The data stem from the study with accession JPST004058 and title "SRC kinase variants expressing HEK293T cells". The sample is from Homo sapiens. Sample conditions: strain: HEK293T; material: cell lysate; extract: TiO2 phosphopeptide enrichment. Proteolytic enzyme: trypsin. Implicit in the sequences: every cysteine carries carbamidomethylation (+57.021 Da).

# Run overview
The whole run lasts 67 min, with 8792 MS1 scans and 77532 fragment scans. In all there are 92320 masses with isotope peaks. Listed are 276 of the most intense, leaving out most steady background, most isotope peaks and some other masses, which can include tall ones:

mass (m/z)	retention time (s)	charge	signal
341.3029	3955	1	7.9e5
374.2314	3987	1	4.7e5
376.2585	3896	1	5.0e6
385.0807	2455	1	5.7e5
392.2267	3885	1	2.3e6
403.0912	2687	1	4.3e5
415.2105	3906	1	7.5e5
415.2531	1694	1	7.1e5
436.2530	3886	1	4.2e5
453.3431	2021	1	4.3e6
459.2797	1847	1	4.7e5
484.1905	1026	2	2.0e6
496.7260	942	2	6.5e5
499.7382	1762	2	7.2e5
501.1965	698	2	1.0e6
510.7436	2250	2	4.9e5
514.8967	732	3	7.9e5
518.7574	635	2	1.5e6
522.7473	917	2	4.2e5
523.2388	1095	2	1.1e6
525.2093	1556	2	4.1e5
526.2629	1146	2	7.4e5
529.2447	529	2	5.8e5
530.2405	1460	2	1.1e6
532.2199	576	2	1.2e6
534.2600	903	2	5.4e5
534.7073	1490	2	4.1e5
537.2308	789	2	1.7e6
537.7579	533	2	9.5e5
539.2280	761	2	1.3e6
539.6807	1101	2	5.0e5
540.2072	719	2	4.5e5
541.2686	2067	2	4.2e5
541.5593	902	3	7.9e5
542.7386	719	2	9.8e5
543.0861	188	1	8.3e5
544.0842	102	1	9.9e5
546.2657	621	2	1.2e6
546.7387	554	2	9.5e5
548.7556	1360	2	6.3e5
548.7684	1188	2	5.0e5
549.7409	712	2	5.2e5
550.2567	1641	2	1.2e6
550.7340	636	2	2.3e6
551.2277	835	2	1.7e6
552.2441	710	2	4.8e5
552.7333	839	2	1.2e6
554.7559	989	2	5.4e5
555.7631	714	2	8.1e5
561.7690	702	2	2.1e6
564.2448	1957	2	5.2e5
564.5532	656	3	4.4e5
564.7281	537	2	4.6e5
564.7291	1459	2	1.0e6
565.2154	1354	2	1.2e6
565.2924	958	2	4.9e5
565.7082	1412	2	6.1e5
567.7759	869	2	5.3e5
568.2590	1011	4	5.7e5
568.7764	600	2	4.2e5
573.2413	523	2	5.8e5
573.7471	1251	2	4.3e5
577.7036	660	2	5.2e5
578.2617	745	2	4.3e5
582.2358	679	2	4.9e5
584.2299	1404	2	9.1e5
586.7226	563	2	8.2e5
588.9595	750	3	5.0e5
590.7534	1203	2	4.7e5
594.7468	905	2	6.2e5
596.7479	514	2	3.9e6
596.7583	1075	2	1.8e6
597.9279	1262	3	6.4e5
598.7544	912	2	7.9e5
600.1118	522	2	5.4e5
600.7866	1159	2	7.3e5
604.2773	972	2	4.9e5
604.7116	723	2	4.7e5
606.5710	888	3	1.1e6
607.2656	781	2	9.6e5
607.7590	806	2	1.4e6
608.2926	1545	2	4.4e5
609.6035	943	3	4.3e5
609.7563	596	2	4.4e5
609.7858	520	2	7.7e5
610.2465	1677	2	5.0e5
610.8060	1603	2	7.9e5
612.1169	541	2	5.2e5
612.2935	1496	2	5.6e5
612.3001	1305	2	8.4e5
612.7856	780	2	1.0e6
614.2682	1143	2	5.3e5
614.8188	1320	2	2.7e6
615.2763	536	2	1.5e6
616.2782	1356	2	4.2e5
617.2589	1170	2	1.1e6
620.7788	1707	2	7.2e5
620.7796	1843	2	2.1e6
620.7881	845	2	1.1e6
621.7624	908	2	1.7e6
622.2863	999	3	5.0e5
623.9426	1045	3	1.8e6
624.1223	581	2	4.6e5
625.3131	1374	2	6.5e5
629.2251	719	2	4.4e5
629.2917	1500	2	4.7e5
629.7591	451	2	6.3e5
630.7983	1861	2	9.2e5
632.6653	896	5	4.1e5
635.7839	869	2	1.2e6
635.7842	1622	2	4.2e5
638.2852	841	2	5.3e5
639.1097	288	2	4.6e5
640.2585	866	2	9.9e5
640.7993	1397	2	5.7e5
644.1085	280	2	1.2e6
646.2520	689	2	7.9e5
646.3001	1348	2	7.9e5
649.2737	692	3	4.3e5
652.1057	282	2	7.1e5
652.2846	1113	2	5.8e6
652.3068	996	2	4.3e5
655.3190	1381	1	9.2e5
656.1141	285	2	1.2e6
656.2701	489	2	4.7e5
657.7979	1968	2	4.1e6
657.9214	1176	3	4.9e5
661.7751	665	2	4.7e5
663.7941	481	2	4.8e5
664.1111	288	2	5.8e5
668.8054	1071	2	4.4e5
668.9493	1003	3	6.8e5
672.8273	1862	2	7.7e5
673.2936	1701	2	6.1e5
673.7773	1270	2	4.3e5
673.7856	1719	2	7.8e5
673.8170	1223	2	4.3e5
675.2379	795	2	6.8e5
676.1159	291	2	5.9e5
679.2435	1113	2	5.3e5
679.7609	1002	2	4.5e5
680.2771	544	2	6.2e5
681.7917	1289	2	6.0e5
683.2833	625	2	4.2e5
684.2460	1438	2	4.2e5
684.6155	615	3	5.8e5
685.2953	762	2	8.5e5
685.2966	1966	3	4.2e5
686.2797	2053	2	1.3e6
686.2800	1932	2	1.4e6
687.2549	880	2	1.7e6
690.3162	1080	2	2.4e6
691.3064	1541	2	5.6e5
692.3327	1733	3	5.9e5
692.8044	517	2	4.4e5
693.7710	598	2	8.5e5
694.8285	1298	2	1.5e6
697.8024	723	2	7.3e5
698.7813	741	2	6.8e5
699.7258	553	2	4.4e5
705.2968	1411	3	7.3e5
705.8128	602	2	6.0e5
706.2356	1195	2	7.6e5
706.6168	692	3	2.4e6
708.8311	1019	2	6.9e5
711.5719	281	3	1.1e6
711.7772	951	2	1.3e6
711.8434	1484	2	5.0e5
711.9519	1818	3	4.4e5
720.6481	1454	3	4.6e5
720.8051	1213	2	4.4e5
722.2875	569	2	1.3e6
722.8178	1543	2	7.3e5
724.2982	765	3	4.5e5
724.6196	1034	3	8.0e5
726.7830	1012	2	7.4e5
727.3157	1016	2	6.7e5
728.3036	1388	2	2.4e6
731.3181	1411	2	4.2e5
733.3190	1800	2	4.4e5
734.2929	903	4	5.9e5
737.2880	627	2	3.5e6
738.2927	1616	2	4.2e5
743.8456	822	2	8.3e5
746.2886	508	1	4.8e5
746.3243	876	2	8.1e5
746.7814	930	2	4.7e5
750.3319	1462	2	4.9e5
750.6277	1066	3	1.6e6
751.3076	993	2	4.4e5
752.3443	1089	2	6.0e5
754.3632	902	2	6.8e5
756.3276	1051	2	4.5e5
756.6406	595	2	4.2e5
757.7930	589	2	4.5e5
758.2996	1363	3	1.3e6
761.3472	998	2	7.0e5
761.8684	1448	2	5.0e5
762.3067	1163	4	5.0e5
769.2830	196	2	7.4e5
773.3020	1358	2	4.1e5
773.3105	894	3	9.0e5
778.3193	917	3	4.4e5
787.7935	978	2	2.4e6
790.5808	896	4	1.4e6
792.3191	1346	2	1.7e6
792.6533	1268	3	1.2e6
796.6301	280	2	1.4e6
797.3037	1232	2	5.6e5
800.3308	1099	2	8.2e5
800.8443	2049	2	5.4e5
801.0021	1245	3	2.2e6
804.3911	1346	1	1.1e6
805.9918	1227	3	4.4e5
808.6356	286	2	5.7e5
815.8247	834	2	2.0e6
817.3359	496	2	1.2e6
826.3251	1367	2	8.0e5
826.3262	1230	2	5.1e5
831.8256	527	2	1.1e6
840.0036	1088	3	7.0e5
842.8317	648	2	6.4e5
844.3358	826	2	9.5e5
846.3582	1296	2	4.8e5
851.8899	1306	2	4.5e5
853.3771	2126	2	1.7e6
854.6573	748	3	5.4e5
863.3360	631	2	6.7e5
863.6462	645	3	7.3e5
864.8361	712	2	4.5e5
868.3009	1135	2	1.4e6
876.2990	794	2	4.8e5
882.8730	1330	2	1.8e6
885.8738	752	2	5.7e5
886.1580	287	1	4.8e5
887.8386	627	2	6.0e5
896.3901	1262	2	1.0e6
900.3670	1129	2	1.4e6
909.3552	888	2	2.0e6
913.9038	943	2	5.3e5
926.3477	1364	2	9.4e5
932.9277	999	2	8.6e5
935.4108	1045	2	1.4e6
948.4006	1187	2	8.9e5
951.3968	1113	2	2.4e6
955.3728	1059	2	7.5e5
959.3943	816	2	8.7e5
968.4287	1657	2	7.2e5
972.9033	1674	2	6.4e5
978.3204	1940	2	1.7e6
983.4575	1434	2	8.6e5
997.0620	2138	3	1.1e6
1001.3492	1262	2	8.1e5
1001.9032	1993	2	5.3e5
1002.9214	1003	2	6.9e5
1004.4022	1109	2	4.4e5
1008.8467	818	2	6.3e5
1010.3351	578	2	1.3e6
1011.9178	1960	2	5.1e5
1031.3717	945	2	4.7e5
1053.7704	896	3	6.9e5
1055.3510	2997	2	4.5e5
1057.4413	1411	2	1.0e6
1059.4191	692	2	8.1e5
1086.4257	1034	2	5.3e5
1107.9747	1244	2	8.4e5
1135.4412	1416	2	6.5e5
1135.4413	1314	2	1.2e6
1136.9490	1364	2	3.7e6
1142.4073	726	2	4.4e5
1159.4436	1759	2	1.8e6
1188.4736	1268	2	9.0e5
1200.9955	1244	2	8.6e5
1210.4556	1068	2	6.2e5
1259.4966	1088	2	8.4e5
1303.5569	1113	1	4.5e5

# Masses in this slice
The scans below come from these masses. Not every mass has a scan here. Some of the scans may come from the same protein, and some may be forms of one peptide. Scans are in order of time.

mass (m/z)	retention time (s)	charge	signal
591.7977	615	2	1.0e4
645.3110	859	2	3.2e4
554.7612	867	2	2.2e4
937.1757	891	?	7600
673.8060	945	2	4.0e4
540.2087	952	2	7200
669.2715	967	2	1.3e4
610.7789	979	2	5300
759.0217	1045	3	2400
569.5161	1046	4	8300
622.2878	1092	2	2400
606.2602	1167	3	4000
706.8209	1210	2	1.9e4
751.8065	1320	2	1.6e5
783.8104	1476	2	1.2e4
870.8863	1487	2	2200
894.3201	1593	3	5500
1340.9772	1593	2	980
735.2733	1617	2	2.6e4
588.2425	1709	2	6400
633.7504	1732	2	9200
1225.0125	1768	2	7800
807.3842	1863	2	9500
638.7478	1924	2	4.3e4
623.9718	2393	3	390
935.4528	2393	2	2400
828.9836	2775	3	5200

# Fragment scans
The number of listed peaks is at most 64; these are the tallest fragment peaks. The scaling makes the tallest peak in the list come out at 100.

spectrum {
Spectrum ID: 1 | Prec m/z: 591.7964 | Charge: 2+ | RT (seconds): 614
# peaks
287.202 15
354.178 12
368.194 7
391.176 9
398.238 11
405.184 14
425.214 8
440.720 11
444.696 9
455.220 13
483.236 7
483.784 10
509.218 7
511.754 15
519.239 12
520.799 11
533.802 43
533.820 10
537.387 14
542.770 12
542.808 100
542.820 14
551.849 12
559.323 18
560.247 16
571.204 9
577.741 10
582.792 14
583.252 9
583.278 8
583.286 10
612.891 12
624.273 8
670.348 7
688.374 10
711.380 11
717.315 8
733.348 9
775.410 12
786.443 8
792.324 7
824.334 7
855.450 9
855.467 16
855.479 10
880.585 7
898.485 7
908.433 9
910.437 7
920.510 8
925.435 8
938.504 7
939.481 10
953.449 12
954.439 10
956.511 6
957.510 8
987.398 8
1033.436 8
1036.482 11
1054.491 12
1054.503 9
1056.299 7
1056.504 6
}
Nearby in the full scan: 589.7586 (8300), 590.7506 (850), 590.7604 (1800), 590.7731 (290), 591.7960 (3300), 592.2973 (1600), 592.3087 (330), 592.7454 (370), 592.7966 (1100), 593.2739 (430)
Possible sequences:
- KTS[Phospho]VQGQVQK | 0.98
Labelled peaks: y5 559.323 | y7 786.443 | y8 953.449 | y9 1054.491 | b5 624.273 | b7^2+ 405.184 | b8 908.433 | b9 1036.482 | y6-NH3 670.348 | y8-H3PO4 855.467 | y9-H3PO4 956.511 | y9-NH3^2+ 519.239 | b4-H3PO4 398.238 | b7-H3PO4 711.380 | b7-NH3 792.324 | b9-H3PO4 938.504 | precursor-H3PO4^2+ 542.808 | precursor-H2O^2+ 582.792 | precursor-NH3^2+ 583.286

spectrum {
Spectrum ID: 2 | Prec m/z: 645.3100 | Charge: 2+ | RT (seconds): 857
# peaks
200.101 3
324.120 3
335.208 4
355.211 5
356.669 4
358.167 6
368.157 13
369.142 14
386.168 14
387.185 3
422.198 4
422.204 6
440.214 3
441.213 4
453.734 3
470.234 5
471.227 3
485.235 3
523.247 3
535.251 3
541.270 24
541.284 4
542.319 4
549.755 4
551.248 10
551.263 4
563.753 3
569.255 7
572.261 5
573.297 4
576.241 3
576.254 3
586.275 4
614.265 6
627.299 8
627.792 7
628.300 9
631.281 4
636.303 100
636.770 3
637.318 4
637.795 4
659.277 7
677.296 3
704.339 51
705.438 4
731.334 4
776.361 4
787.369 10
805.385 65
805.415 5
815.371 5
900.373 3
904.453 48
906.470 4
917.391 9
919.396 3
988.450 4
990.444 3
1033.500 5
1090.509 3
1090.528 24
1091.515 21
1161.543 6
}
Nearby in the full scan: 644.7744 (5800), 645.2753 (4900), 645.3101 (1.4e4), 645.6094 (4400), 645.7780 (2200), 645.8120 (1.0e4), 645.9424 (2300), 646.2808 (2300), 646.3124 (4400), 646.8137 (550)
Possible sequences:
- QAGEVTYADAHK | 0.99
Labelled peaks: y3 355.211 | y4 470.234 | y5 541.270 | y6 704.339 | y7 805.385 | y8 904.453 | y9 1033.500 | y10 1090.509 | y11 1161.543 | b2 200.101 | b4 386.168 | b5 485.235 | b6 586.275 | b11^2+ 572.261 | y7-H2O 787.369 | b4-H2O 368.157 | b4-NH3 369.142 | b6-NH3 569.255 | b7-H2O 731.334 | b9-H2O 917.391 | b10-H2O 988.450 | b11-NH3^2+ 563.753 | precursor-H2O^2+ 636.303 | int GEVT 387.185

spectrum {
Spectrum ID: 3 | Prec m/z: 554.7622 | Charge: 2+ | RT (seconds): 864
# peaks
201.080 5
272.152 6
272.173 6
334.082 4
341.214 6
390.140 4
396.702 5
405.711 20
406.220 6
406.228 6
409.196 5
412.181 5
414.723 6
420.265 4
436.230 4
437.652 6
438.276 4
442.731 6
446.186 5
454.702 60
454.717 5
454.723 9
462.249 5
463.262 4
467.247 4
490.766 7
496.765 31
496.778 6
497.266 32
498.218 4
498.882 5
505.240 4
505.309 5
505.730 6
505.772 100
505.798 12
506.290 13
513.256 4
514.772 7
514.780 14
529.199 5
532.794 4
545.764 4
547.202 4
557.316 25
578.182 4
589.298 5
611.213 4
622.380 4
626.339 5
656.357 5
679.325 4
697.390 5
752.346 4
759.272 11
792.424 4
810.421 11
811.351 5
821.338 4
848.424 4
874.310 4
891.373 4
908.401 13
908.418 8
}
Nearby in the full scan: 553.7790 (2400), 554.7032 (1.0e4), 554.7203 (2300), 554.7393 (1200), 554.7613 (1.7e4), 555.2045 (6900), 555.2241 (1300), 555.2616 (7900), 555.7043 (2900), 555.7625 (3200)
Possible sequences:
- SLPSS[Phospho]PERR | 0.95
- SLPS[Phospho]SPERR | 0.05
Labelled peaks, assuming the first: y4 557.316 | y6 811.351 | y7 908.401 | y7^2+ 454.702 | y5-H3PO4 626.339 | y7-H3PO4 810.421 | y7-NH3 891.373 | y7-H3PO4^2+ 405.711 | y7-NH3^2+ 446.186 | y8-H3PO4^2+ 462.249 | precursor-H3PO4^2+ 505.772 | precursor-H2O^2+ 545.764 | int PSS[Phospho]PE 578.182

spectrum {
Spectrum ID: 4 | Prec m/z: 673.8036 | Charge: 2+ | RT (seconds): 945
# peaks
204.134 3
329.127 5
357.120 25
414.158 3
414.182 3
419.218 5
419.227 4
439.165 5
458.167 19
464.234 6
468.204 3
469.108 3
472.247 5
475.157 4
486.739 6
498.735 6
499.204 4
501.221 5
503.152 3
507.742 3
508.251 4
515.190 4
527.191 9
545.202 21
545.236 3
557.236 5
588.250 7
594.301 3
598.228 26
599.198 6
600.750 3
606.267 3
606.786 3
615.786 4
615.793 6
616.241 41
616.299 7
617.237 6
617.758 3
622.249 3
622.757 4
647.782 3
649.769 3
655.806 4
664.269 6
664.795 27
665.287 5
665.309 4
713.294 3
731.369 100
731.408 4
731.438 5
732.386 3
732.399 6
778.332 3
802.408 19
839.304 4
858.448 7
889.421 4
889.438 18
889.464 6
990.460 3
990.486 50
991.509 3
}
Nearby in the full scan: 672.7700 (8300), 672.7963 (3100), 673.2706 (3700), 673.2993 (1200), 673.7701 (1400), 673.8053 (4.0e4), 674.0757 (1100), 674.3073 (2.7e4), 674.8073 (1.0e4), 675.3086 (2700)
Possible sequences:
- LY[Phospho]TSAPNTSQGK | 0.99
Labelled peaks: y2 204.134 | y4 419.227 | y7 731.369 | y8 802.408 | y9 889.438 | y10 990.486 | b2 357.120 | b3 458.167 | b4 545.202 | b5 616.241 | b6 713.294 | y6-H2O 616.299 | y10-H2O^2+ 486.739 | b4-H2O 527.191 | b5-H2O 598.228 | a2 329.127 | precursor-H2O^2+ 664.795 | precursor-NH3^2+ 665.287 | int Y[Phospho]TSA 503.152

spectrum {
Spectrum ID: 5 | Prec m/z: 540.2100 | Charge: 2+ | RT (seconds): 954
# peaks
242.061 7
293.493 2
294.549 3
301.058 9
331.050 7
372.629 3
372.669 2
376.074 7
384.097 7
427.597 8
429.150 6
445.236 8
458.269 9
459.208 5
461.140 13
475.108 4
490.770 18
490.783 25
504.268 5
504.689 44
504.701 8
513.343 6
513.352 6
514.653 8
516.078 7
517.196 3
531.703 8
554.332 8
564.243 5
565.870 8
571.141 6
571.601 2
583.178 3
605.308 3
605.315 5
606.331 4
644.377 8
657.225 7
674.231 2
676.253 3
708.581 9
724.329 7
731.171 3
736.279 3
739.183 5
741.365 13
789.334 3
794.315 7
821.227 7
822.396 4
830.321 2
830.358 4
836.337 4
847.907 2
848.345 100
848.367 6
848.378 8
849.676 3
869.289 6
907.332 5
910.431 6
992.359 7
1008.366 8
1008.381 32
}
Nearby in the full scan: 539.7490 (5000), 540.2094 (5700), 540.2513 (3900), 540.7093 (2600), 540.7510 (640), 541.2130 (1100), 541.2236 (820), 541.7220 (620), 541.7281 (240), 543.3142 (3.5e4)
Possible sequences:
- ACY[Phospho]EESLK | 0.90
Labelled peaks: y5 605.315 | y6 848.345 | y7 1008.381 | y7^2+ 504.689 | b3 475.108 | y4-H2O 458.269 | y6-H2O 830.321 | precursor-NH3^2+ 531.703 | int EESL 459.208

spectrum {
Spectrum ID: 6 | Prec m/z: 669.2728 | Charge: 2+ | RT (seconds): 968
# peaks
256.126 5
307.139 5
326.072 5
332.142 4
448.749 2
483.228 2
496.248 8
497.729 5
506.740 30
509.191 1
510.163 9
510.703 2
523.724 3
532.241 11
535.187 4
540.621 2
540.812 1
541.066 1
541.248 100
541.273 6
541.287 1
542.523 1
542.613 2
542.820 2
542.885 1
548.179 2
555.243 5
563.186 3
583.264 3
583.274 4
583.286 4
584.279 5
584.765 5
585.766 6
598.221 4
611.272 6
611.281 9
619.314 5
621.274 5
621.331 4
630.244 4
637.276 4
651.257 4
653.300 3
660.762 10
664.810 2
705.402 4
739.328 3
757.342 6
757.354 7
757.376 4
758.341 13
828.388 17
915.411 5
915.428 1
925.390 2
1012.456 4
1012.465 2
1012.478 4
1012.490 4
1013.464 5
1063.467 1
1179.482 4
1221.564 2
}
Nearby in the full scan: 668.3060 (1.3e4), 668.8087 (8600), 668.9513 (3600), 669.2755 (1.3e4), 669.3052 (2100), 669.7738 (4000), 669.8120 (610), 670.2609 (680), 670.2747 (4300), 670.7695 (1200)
Possible sequences:
- ASS[Phospho]PSASSSSSFR | 0.98
Labelled peaks: y4 496.248 | y5 583.286 | y7 757.342 | y8 828.388 | y9 915.411 | y10 1012.465 | y10^2+ 506.740 | y11 1179.482 | b3 326.072 | b5 510.163 | y6-NH3 653.300 | y7-H2O 739.328 | y10-H2O^2+ 497.729 | y11-H3PO4^2+ 541.248 | y12-H3PO4^2+ 584.765 | b6-H3PO4 483.228 | b6-H2O 563.186 | precursor-NH3^2+ 660.762

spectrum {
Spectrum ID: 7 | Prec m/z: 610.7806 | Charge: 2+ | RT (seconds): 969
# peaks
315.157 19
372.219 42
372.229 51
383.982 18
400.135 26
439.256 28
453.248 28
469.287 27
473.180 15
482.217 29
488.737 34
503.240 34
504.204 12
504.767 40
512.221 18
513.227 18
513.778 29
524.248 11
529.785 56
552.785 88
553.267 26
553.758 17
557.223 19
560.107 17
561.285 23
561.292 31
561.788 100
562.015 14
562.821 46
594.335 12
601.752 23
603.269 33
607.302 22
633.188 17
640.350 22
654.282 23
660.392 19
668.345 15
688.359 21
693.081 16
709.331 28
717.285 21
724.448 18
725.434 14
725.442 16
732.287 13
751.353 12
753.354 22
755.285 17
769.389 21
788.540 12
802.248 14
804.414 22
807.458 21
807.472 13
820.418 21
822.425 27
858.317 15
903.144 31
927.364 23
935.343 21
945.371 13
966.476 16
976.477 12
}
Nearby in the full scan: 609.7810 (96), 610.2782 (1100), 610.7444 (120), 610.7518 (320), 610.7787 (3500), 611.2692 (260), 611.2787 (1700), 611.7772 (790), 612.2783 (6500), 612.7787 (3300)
Possible sequences:
- GGHM[Oxidation]IAVS[Phospho]PQK | 0.99
Labelled peaks: y3 372.229 | y6 709.331 | y7 822.425 | y9^2+ 553.758 | b5 512.221 | y7-H3PO4 724.448 | y7-H2O 804.414 | y9-H3PO4^2+ 504.767 | b8-H3PO4 751.353 | b10-H3PO4 976.477 | b10-H3PO4^2+ 488.737 | precursor-H3PO4^2+ 561.788

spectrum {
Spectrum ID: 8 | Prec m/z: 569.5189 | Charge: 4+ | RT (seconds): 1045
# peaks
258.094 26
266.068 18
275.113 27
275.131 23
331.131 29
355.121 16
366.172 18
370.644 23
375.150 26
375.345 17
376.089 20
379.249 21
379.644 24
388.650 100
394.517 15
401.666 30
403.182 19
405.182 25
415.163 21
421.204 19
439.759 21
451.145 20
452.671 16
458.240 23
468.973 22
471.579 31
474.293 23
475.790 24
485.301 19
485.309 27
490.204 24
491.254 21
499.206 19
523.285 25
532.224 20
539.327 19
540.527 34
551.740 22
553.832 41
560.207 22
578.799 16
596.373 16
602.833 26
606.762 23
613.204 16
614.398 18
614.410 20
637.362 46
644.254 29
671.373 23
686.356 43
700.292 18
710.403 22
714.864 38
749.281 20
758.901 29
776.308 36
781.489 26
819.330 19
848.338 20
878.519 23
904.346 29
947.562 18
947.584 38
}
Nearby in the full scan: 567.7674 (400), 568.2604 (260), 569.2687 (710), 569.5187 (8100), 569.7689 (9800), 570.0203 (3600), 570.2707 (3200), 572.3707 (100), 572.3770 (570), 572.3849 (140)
Possible sequences:
- HHQEEDAGPTQPS[Phospho]PAKPQLK | 0.99
Labelled peaks: y4 485.309 | y7 781.489 | y9^2+ 523.285 | y12^2+ 686.356 | y13^2+ 714.864 | y17^4+ 468.973 | b2 275.131 | b3 403.182 | b4 532.224 | b6 776.308 | b6^2+ 388.650 | b8 904.346 | b10^2+ 551.740 | y5-NH3 596.373 | y9-H3PO4 947.562 | y9-H3PO4^2+ 474.293 | y10-NH3^2+ 578.799 | y12-H3PO4^2+ 637.362 | y15-H3PO4^2+ 758.901 | b5-NH3 644.254 | b6-H2O^2+ 379.644 | b7-H2O^2+ 415.163 | b11-H2O^2+ 606.762

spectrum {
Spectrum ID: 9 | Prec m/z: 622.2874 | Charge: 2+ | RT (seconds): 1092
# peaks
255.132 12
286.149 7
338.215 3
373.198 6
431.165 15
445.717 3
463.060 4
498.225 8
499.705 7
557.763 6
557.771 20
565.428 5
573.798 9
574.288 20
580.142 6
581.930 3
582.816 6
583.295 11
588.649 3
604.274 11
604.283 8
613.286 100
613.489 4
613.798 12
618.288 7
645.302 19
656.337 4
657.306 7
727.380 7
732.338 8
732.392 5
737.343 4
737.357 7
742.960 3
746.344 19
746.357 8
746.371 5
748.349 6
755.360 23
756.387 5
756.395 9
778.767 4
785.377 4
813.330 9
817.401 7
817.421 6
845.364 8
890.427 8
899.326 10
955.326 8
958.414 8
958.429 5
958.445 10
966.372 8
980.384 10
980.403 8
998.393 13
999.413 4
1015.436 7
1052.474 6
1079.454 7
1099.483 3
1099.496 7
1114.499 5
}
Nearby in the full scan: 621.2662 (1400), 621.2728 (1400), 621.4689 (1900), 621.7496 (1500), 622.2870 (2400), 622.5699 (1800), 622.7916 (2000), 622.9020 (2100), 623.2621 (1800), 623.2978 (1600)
Possible sequences:
- ERPDTGVY[Phospho]VK | 0.99
Labelled peaks: y5 645.302 | y6 746.344 | y8 958.429 | y9^2+ 557.771 | b2 286.149 | b4 498.225 | b7 755.360 | b8 998.393 | b8^2+ 499.705 | b7-H2O 737.357 | b8-H2O 980.384 | b9-H2O 1079.454 | precursor-H2O^2+ 613.286

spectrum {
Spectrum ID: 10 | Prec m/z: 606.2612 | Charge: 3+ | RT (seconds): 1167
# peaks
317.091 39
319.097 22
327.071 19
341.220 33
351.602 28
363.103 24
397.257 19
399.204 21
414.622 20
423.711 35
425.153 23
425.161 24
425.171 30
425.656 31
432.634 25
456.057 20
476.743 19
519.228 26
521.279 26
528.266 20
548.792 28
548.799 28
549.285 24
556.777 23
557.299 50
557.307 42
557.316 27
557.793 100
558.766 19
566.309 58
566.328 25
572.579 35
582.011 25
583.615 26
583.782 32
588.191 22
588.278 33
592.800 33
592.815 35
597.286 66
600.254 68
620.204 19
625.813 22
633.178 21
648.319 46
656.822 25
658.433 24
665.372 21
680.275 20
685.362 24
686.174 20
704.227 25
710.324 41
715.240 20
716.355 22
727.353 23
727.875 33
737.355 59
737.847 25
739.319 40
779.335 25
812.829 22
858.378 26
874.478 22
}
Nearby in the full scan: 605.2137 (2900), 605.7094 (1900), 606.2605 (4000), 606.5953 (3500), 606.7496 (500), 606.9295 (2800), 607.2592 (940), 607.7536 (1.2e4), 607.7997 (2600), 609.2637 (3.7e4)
Possible sequences:
- TY[Phospho]CQSGSLLNHNTNK | 0.70
- T[Phospho]YCQSGSLLNHNTNK | 0.10
- TYCQS[Phospho]GSLLNHNTNK | 0.05
Labelled peaks, assuming the first: y6 727.353 | y10^2+ 549.285 | y11^2+ 592.800 | y12^2+ 656.822 | y14^2+ 858.378 | y14^3+ 572.579 | b4 633.178 | y6-NH3 710.324 | y12-NH3^2+ 648.319 | b2-H2O 327.071 | a2 317.091 | precursor-H2O^3+ 600.254

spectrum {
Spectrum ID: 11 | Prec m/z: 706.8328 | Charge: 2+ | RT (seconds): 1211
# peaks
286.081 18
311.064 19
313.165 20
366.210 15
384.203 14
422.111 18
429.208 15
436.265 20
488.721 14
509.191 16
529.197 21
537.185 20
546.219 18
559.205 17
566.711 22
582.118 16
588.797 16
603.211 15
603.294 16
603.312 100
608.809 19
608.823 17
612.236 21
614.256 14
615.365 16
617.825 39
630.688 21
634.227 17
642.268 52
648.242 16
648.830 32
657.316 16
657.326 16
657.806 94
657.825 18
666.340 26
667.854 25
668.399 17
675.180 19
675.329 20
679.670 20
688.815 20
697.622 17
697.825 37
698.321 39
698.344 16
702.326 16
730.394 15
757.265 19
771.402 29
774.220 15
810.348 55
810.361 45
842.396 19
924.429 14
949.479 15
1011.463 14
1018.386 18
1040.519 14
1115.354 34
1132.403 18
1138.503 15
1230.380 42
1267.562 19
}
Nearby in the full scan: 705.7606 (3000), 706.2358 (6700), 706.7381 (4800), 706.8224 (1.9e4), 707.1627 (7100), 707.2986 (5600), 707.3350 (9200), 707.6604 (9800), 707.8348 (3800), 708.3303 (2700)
Possible sequences:
- RY[Phospho]ELPAPSSGQK | 0.90
Labelled peaks: y6 603.312 | y8 771.402 | b4 642.268 | b6 810.361 | b10 1138.503 | y7-NH3 657.316 | b8-H2O^2+ 488.721 | precursor-H2O^2+ 697.825 | precursor-NH3^2+ 698.321

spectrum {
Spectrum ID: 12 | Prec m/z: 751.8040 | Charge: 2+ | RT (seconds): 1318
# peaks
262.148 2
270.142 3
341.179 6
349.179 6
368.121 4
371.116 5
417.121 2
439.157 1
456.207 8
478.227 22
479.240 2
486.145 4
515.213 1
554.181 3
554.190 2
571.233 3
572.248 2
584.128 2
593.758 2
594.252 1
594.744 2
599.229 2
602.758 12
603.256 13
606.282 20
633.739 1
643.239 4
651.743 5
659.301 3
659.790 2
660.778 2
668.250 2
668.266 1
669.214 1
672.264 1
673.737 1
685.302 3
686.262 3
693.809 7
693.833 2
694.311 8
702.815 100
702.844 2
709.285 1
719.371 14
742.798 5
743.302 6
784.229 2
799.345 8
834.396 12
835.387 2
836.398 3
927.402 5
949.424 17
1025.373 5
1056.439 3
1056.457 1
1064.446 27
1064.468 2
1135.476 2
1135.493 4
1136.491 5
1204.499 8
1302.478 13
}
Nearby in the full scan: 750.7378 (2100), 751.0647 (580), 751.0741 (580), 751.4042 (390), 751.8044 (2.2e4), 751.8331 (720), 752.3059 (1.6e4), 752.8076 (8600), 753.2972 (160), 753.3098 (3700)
Possible sequences:
- SIS[Phospho]ADDDLQESSR | 0.99
Labelled peaks: y2 262.148 | y3 349.179 | y4 478.227 | y5 606.282 | y6 719.371 | y7 834.396 | y8 949.424 | y9 1064.446 | y10 1135.493 | y11 1302.478 | y11^2+ 651.743 | b3 368.121 | b4 439.157 | b5 554.190 | b6 669.214 | b7 784.229 | b9 1025.373 | y11-H3PO4 1204.499 | y11-H3PO4^2+ 602.758 | y11-NH3^2+ 643.239 | y12-H3PO4^2+ 659.301 | b3-H3PO4 270.142 | b4-H3PO4 341.179 | b5-H3PO4 456.207 | b6-H3PO4 571.233 | b7-H3PO4 686.262 | b8-H3PO4 799.345 | b9-H3PO4 927.402 | b10-H3PO4 1056.439 | precursor-H3PO4^2+ 702.815 | precursor-H2O^2+ 742.798 | precursor-NH3^2+ 743.302 | int ADDD 417.121 | y11-H3PO4^2+ M+1 603.256 | y10 M+1 1136.491

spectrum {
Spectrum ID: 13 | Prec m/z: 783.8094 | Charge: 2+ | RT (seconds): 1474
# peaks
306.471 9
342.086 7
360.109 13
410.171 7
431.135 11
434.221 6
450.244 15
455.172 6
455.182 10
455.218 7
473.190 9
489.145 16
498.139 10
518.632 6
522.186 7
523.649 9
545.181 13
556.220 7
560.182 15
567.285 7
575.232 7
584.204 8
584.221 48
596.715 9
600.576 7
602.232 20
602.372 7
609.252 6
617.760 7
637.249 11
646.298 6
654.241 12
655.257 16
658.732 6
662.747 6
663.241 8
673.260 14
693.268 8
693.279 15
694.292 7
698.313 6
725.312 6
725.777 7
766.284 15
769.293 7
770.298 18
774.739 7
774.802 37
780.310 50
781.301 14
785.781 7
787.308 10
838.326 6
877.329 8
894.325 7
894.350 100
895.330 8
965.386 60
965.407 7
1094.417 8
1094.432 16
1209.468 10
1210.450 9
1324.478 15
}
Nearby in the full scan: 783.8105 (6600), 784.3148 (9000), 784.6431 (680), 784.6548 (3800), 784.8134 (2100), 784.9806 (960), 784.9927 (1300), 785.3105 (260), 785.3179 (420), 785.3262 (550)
Possible sequences:
- EIDDEANSY[Phospho]FQR | 0.99
Labelled peaks: y3 450.244 | y4 693.279 | y5 780.310 | y6 894.350 | y7 965.386 | y8 1094.432 | y9 1209.468 | y10 1324.478 | y10^2+ 662.747 | b4 473.190 | b5 602.232 | b6 673.260 | b7 787.308 | y6-NH3 877.329 | y9-NH3^2+ 596.715 | y10-NH3^2+ 654.241 | b4-H2O 455.182 | b5-H2O 584.221 | b6-H2O 655.257 | b7-H2O 769.293 | b7-NH3 770.298 | precursor-H2O^2+ 774.802

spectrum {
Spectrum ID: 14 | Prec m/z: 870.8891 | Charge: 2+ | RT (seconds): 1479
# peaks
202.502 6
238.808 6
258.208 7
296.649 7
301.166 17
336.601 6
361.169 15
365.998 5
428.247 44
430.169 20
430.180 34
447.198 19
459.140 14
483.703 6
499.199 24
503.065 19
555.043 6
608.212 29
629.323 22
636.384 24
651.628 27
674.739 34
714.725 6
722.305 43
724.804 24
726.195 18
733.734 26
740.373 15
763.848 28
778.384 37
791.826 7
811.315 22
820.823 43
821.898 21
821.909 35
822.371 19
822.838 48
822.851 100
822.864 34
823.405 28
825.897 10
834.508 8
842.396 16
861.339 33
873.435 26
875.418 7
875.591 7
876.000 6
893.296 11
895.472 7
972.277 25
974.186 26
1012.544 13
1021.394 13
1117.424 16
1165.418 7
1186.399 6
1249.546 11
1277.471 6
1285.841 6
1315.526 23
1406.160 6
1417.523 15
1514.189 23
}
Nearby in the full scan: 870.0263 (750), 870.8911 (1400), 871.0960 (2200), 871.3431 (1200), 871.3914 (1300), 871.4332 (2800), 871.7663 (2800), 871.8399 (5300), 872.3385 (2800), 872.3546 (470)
Possible sequences:
- S[Phospho]QSRSNS[Phospho]PLPVPPSK | 0.35
- S[Phospho]QSRS[Phospho]NSPLPVPPSK | 0.10
- S[Phospho]QS[Phospho]RSNSPLPVPPSK | 0.05
Labelled peaks, assuming the first: y4 428.247 | y8 834.508 | b9 1117.424 | y14-H2O^2+ 778.384 | b5-H2O 608.212 | precursor-H3PO4^2+ 821.898

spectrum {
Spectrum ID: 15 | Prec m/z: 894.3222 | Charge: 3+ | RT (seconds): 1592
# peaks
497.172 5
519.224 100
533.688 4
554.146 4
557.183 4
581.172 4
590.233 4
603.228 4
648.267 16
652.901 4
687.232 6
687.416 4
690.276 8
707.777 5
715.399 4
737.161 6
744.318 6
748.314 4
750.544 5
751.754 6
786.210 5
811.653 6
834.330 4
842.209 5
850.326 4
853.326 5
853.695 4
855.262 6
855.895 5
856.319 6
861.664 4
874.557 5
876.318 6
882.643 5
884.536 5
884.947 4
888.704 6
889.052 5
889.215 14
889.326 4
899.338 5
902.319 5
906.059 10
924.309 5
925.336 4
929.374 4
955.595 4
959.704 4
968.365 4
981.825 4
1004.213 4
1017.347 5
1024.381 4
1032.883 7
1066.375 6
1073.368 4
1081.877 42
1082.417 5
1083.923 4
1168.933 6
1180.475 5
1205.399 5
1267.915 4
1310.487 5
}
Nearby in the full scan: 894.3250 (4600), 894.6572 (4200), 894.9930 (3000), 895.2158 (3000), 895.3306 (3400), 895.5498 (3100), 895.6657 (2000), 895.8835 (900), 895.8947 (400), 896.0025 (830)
Possible sequences:
- DHFYSDDDAIEADS[Phospho]EGDAEPCDK | 0.90
Labelled peaks: y4 519.224 | y5 648.267 | y7 834.330 | y12^2+ 687.232 | y13^2+ 751.754 | b9 1066.375 | b9^2+ 533.688 | b10^2+ 590.233 | b12^2+ 690.276 | b16^2+ 924.309 | b17^2+ 981.825 | b18^2+ 1017.347 | b19^2+ 1081.877 | b22^2+ 1267.915 | b18-H3PO4^2+ 968.365 | b19-H3PO4^2+ 1032.883 | precursor-H3PO4^3+ 861.664

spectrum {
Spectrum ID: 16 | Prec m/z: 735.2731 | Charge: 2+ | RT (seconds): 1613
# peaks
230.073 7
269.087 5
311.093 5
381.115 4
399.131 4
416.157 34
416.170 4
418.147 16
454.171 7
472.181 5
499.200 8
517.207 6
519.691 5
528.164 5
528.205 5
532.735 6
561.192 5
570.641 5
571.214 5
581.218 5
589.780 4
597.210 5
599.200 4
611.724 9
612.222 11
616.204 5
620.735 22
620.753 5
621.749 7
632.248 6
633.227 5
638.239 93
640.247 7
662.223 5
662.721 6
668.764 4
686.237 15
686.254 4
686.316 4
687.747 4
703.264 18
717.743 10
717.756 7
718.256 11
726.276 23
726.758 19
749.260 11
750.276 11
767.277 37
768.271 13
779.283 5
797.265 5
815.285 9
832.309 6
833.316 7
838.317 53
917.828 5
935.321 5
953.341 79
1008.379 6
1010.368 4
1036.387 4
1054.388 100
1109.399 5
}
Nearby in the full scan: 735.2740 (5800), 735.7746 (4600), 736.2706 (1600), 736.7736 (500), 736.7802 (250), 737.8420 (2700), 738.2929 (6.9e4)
Possible sequences:
- DNWTDAEGYY[Phospho]R | 0.80
- DNWTDAEGY[Phospho]YR | 0.15
Labelled peaks, assuming the first: y2 418.147 | y3 581.218 | y4 638.239 | y5 767.277 | y6 838.317 | y7 953.341 | y8 1054.388 | y9^2+ 620.735 | b2 230.073 | b3 416.157 | b4 517.207 | b6 703.264 | b7 832.309 | y5-H2O 749.260 | y7-H2O 935.321 | y8-H2O 1036.387 | y9-H2O^2+ 611.724 | y9-NH3^2+ 612.222 | y10-H2O^2+ 668.764 | b3-NH3 399.131 | b4-H2O 499.200 | b6-NH3 686.237 | b7-NH3 815.285 | precursor-H2O^2+ 726.276 | precursor-NH3^2+ 726.758

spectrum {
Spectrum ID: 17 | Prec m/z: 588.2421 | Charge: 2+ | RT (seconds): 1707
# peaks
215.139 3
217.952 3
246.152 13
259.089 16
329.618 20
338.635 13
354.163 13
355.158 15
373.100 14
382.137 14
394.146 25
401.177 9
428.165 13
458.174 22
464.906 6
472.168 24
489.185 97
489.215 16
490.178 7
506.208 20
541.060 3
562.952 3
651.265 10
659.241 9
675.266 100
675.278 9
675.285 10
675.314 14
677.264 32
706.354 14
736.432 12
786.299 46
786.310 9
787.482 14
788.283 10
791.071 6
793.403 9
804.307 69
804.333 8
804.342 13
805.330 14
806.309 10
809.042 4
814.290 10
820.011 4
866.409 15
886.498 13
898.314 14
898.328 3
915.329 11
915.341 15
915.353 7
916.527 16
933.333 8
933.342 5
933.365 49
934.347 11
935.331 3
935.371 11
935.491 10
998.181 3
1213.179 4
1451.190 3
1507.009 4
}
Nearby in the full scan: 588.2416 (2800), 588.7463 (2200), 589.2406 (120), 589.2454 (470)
Possible sequences:
- ELEEWY[Phospho]AR | 0.99
Labelled peaks: y2 246.152 | y3 489.185 | y4 675.266 | y5 804.307 | y6 933.342 | y3-NH3 472.168 | y4-NH3^2+ 329.618 | y5-H2O 786.299 | y5-NH3^2+ 394.146 | y6-H2O 915.341 | y6-H2O^2+ 458.174 | b3-H2O 354.163 | a2 215.139 | int EE 259.089

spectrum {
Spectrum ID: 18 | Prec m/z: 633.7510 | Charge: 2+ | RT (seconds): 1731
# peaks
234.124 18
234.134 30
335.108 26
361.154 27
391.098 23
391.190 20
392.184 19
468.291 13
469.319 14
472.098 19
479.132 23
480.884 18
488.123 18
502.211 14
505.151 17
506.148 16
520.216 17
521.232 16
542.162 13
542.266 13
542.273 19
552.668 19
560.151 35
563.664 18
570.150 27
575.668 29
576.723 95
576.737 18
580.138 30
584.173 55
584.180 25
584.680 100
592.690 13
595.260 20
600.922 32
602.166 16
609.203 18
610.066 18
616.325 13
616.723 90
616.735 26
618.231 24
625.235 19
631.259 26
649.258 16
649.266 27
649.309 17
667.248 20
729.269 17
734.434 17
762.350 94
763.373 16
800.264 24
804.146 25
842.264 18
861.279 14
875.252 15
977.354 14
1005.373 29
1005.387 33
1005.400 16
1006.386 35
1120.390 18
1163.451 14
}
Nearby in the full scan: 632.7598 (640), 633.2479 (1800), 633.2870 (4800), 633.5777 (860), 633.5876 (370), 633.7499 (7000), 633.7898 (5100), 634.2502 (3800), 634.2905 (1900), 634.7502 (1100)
Possible sequences:
- NFY[Phospho]LEEEDK | 0.99
Labelled peaks: y3 391.190 | y4 520.216 | y5 649.266 | y6 762.350 | y7 1005.387 | y8^2+ 576.723 | b3 505.151 | b4 618.231 | b7 1005.373 | b8 1120.390 | y4-H2O 502.211 | y5-H2O 631.259 | b3-NH3 488.123 | b5-H2O 729.269 | a2 234.124 | precursor-NH3^2+ 625.235 | y7 M+1 1006.386

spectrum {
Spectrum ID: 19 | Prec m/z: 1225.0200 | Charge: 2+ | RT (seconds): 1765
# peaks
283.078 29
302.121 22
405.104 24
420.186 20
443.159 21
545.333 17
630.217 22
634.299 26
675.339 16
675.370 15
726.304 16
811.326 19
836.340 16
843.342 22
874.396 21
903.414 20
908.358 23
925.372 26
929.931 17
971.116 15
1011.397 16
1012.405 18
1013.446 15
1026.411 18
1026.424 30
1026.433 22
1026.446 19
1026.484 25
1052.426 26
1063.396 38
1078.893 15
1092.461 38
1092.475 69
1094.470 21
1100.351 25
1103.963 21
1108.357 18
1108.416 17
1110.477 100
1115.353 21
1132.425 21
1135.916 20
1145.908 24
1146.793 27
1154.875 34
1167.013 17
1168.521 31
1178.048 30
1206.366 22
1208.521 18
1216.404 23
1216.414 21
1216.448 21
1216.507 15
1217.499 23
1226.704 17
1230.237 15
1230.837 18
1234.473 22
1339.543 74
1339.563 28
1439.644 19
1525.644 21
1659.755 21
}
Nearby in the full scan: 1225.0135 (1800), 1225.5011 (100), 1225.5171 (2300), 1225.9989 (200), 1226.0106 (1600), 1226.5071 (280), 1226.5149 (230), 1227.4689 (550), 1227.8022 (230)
Possible sequences:
- YLAEDSNMSVPSEPSS[Phospho]PQSSTR | 0.40
- YLAEDSNMSVPSEPS[Phospho]SPQSSTR | 0.15
Labelled peaks, assuming the first: y6 675.339 | y9 1026.424 | y12 1339.543 | y14 1525.644 | b9 1011.397 | b10 1110.477 | y21-H3PO4^2+ 1094.470 | b10-H2O 1092.461 | precursor-NH3^2+ 1216.507 | b9 M+1 1012.405

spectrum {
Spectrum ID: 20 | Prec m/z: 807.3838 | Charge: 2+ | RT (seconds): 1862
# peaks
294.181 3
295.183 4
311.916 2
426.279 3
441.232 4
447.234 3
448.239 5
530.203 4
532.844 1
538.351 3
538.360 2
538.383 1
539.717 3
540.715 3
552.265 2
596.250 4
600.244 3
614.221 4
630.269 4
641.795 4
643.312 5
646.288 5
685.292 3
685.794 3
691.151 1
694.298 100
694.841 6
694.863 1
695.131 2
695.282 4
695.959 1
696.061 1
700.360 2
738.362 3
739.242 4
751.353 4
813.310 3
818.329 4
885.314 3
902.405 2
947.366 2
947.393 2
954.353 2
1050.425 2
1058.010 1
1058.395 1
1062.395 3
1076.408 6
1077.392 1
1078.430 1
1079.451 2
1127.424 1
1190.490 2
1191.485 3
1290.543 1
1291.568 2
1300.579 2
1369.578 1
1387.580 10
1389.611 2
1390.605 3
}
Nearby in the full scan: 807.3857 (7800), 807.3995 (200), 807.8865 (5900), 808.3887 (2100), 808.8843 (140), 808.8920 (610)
Possible sequences:
- IIPTLEEY[Phospho]QHYK | 0.90
- IIPTLEEYQHY[Phospho]K | 0.05
Labelled peaks, assuming the first: y3 447.234 | y5 818.329 | y6 947.366 | y7 1076.408 | y9 1290.543 | y10 1387.580 | y10^2+ 694.298 | b5 538.360 | y7-H2O 1058.395 | y7-NH3^2+ 530.203 | y10-H2O 1369.578 | y10-H2O^2+ 685.292 | y10-NH3^2+ 685.794 | int PTLE 441.232 | int PTLEEY[Phospho] 813.310

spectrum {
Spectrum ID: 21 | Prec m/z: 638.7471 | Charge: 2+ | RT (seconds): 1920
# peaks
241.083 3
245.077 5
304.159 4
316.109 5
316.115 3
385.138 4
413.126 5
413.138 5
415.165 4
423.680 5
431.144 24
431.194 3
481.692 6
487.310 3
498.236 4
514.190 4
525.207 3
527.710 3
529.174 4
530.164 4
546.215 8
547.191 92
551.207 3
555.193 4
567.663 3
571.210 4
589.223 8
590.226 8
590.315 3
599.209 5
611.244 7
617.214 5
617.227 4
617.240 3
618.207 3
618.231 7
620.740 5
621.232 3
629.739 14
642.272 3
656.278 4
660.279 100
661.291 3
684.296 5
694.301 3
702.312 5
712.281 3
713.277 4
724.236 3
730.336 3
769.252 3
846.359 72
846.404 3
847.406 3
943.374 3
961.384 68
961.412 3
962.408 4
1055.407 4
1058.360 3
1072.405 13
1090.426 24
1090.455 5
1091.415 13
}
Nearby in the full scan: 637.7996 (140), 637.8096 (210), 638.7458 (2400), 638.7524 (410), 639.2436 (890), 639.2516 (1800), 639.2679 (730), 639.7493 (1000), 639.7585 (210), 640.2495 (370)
Possible sequences:
- GEEDWLY[Phospho]ER | 0.99
Labelled peaks: y2 304.159 | y3 547.191 | y4 660.279 | y5 846.359 | y5^2+ 423.680 | y6 961.384 | y7 1090.426 | b3 316.115 | b4 431.144 | b5 617.214 | y3-H2O 529.174 | y3-NH3 530.164 | y4-H2O 642.272 | y5-NH3^2+ 415.165 | y6-H2O 943.374 | y7-H2O 1072.405 | b4-H2O 413.126 | b5-H2O 599.209 | b6-H2O 712.281 | a5 589.223 | precursor-H2O^2+ 629.739 | int ED 245.077

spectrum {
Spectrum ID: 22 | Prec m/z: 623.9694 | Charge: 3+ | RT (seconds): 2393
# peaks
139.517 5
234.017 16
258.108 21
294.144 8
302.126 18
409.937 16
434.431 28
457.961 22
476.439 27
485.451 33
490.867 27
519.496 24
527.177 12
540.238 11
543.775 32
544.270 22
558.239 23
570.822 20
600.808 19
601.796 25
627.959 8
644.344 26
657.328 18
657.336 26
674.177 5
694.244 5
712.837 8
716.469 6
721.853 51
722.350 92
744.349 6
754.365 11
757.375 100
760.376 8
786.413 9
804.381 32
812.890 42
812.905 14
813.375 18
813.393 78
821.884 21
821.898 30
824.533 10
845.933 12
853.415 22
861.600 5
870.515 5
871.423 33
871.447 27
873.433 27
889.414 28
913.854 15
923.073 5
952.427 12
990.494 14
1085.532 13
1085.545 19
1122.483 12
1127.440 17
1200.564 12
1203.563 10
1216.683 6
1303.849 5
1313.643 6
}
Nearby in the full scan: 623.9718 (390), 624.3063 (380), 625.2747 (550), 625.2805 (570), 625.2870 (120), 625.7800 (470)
Possible sequences:
- GAVEAELDPVEY[Phospho]TLRK | 0.99
Labelled peaks: y5 760.376 | y6 889.414 | y8 1085.545 | y9 1200.564 | y10 1313.643 | y10^2+ 657.328 | y11^2+ 721.853 | y12^2+ 757.375 | y13^2+ 821.884 | y14^2+ 871.423 | y11-H2O^2+ 712.837 | y13-H2O^2+ 812.890 | y13-NH3^2+ 813.375 | y13-H2O^2+ M+1 813.393

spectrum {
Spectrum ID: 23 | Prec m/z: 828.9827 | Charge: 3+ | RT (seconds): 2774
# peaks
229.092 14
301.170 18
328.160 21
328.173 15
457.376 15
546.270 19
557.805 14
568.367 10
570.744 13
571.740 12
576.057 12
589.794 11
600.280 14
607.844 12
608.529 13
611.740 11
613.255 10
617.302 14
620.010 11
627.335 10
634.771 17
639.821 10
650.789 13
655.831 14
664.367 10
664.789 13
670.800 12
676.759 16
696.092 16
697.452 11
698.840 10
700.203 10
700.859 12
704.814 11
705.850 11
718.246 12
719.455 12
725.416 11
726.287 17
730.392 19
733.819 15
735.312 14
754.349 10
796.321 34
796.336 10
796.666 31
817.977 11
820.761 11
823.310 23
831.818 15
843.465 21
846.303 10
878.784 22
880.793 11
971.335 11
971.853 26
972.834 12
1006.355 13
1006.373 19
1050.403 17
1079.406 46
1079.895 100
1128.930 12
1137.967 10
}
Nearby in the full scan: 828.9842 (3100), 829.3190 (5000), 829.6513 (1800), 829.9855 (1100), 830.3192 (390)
Possible sequences: no peptide assigned

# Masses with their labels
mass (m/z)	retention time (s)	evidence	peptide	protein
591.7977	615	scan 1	KTS[Phospho]VQGQVQK	BMP2K
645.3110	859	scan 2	QAGEVTYADAHK	SRSF6 (or a close relative)
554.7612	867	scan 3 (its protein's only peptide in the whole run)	SLPSS[Phospho]PERR (site uncertain)	PPP1R3D (rests on one peptide)
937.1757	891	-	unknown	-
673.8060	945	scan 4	LY[Phospho]TSAPNTSQGK	DNTTIP2
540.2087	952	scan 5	ACY[Phospho]EESLK	NCOR2
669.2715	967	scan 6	ASS[Phospho]PSASSSSSFR	ZC3H3
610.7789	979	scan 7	GGHM[Oxidation]IAVS[Phospho]PQK	YEATS2
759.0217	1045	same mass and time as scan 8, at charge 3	HHQEEDAGPTQPS[Phospho]PAKPQLK	INO80B
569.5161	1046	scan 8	HHQEEDAGPTQPS[Phospho]PAKPQLK	INO80B
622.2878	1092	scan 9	ERPDTGVY[Phospho]VK	KIF3B
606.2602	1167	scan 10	TY[Phospho]CQSGSLLNHNTNK (site uncertain)	ZNF646
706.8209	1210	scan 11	RY[Phospho]ELPAPSSGQK	BCAS2
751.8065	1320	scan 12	SIS[Phospho]ADDDLQESSR	NELFE
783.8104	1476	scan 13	EIDDEANSY[Phospho]FQR	CNOT1
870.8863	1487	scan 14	S[Phospho]QSRSNS[Phospho]PLPVPPSK (only a guess)	SRSF6, if the peptide is right
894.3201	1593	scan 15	DHFYSDDDAIEADS[Phospho]EGDAEPCDK	RRP15
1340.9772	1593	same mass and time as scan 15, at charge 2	DHFYSDDDAIEADS[Phospho]EGDAEPCDK	RRP15
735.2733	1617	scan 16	DNWTDAEGYY[Phospho]R (site uncertain)	PRP4K
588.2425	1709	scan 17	ELEEWY[Phospho]AR	CLTA
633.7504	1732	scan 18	NFY[Phospho]LEEEDK	DNTTIP2
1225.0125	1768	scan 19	YLAEDSNMSVPSEPSS[Phospho]PQSSTR (only a guess)	PRP4K, if the peptide is right
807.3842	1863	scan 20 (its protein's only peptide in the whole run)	IIPTLEEY[Phospho]QHYK (site uncertain)	HNRNPK (rests on one peptide)
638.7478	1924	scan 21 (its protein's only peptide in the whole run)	GEEDWLY[Phospho]ER	PNPO (rests on one peptide)
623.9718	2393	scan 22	GAVEAELDPVEY[Phospho]TLRK	POP7
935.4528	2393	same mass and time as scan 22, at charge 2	GAVEAELDPVEY[Phospho]TLRK	POP7
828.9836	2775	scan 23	unknown	-

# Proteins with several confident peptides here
- Scans 4 and 18: 2 peptides of Deoxynucleotidyltransferase terminal-interacting protein 2 (DNTTIP2, Q5QJE6). These scans cover residues 426-437 and 502-510 of its 756 residues.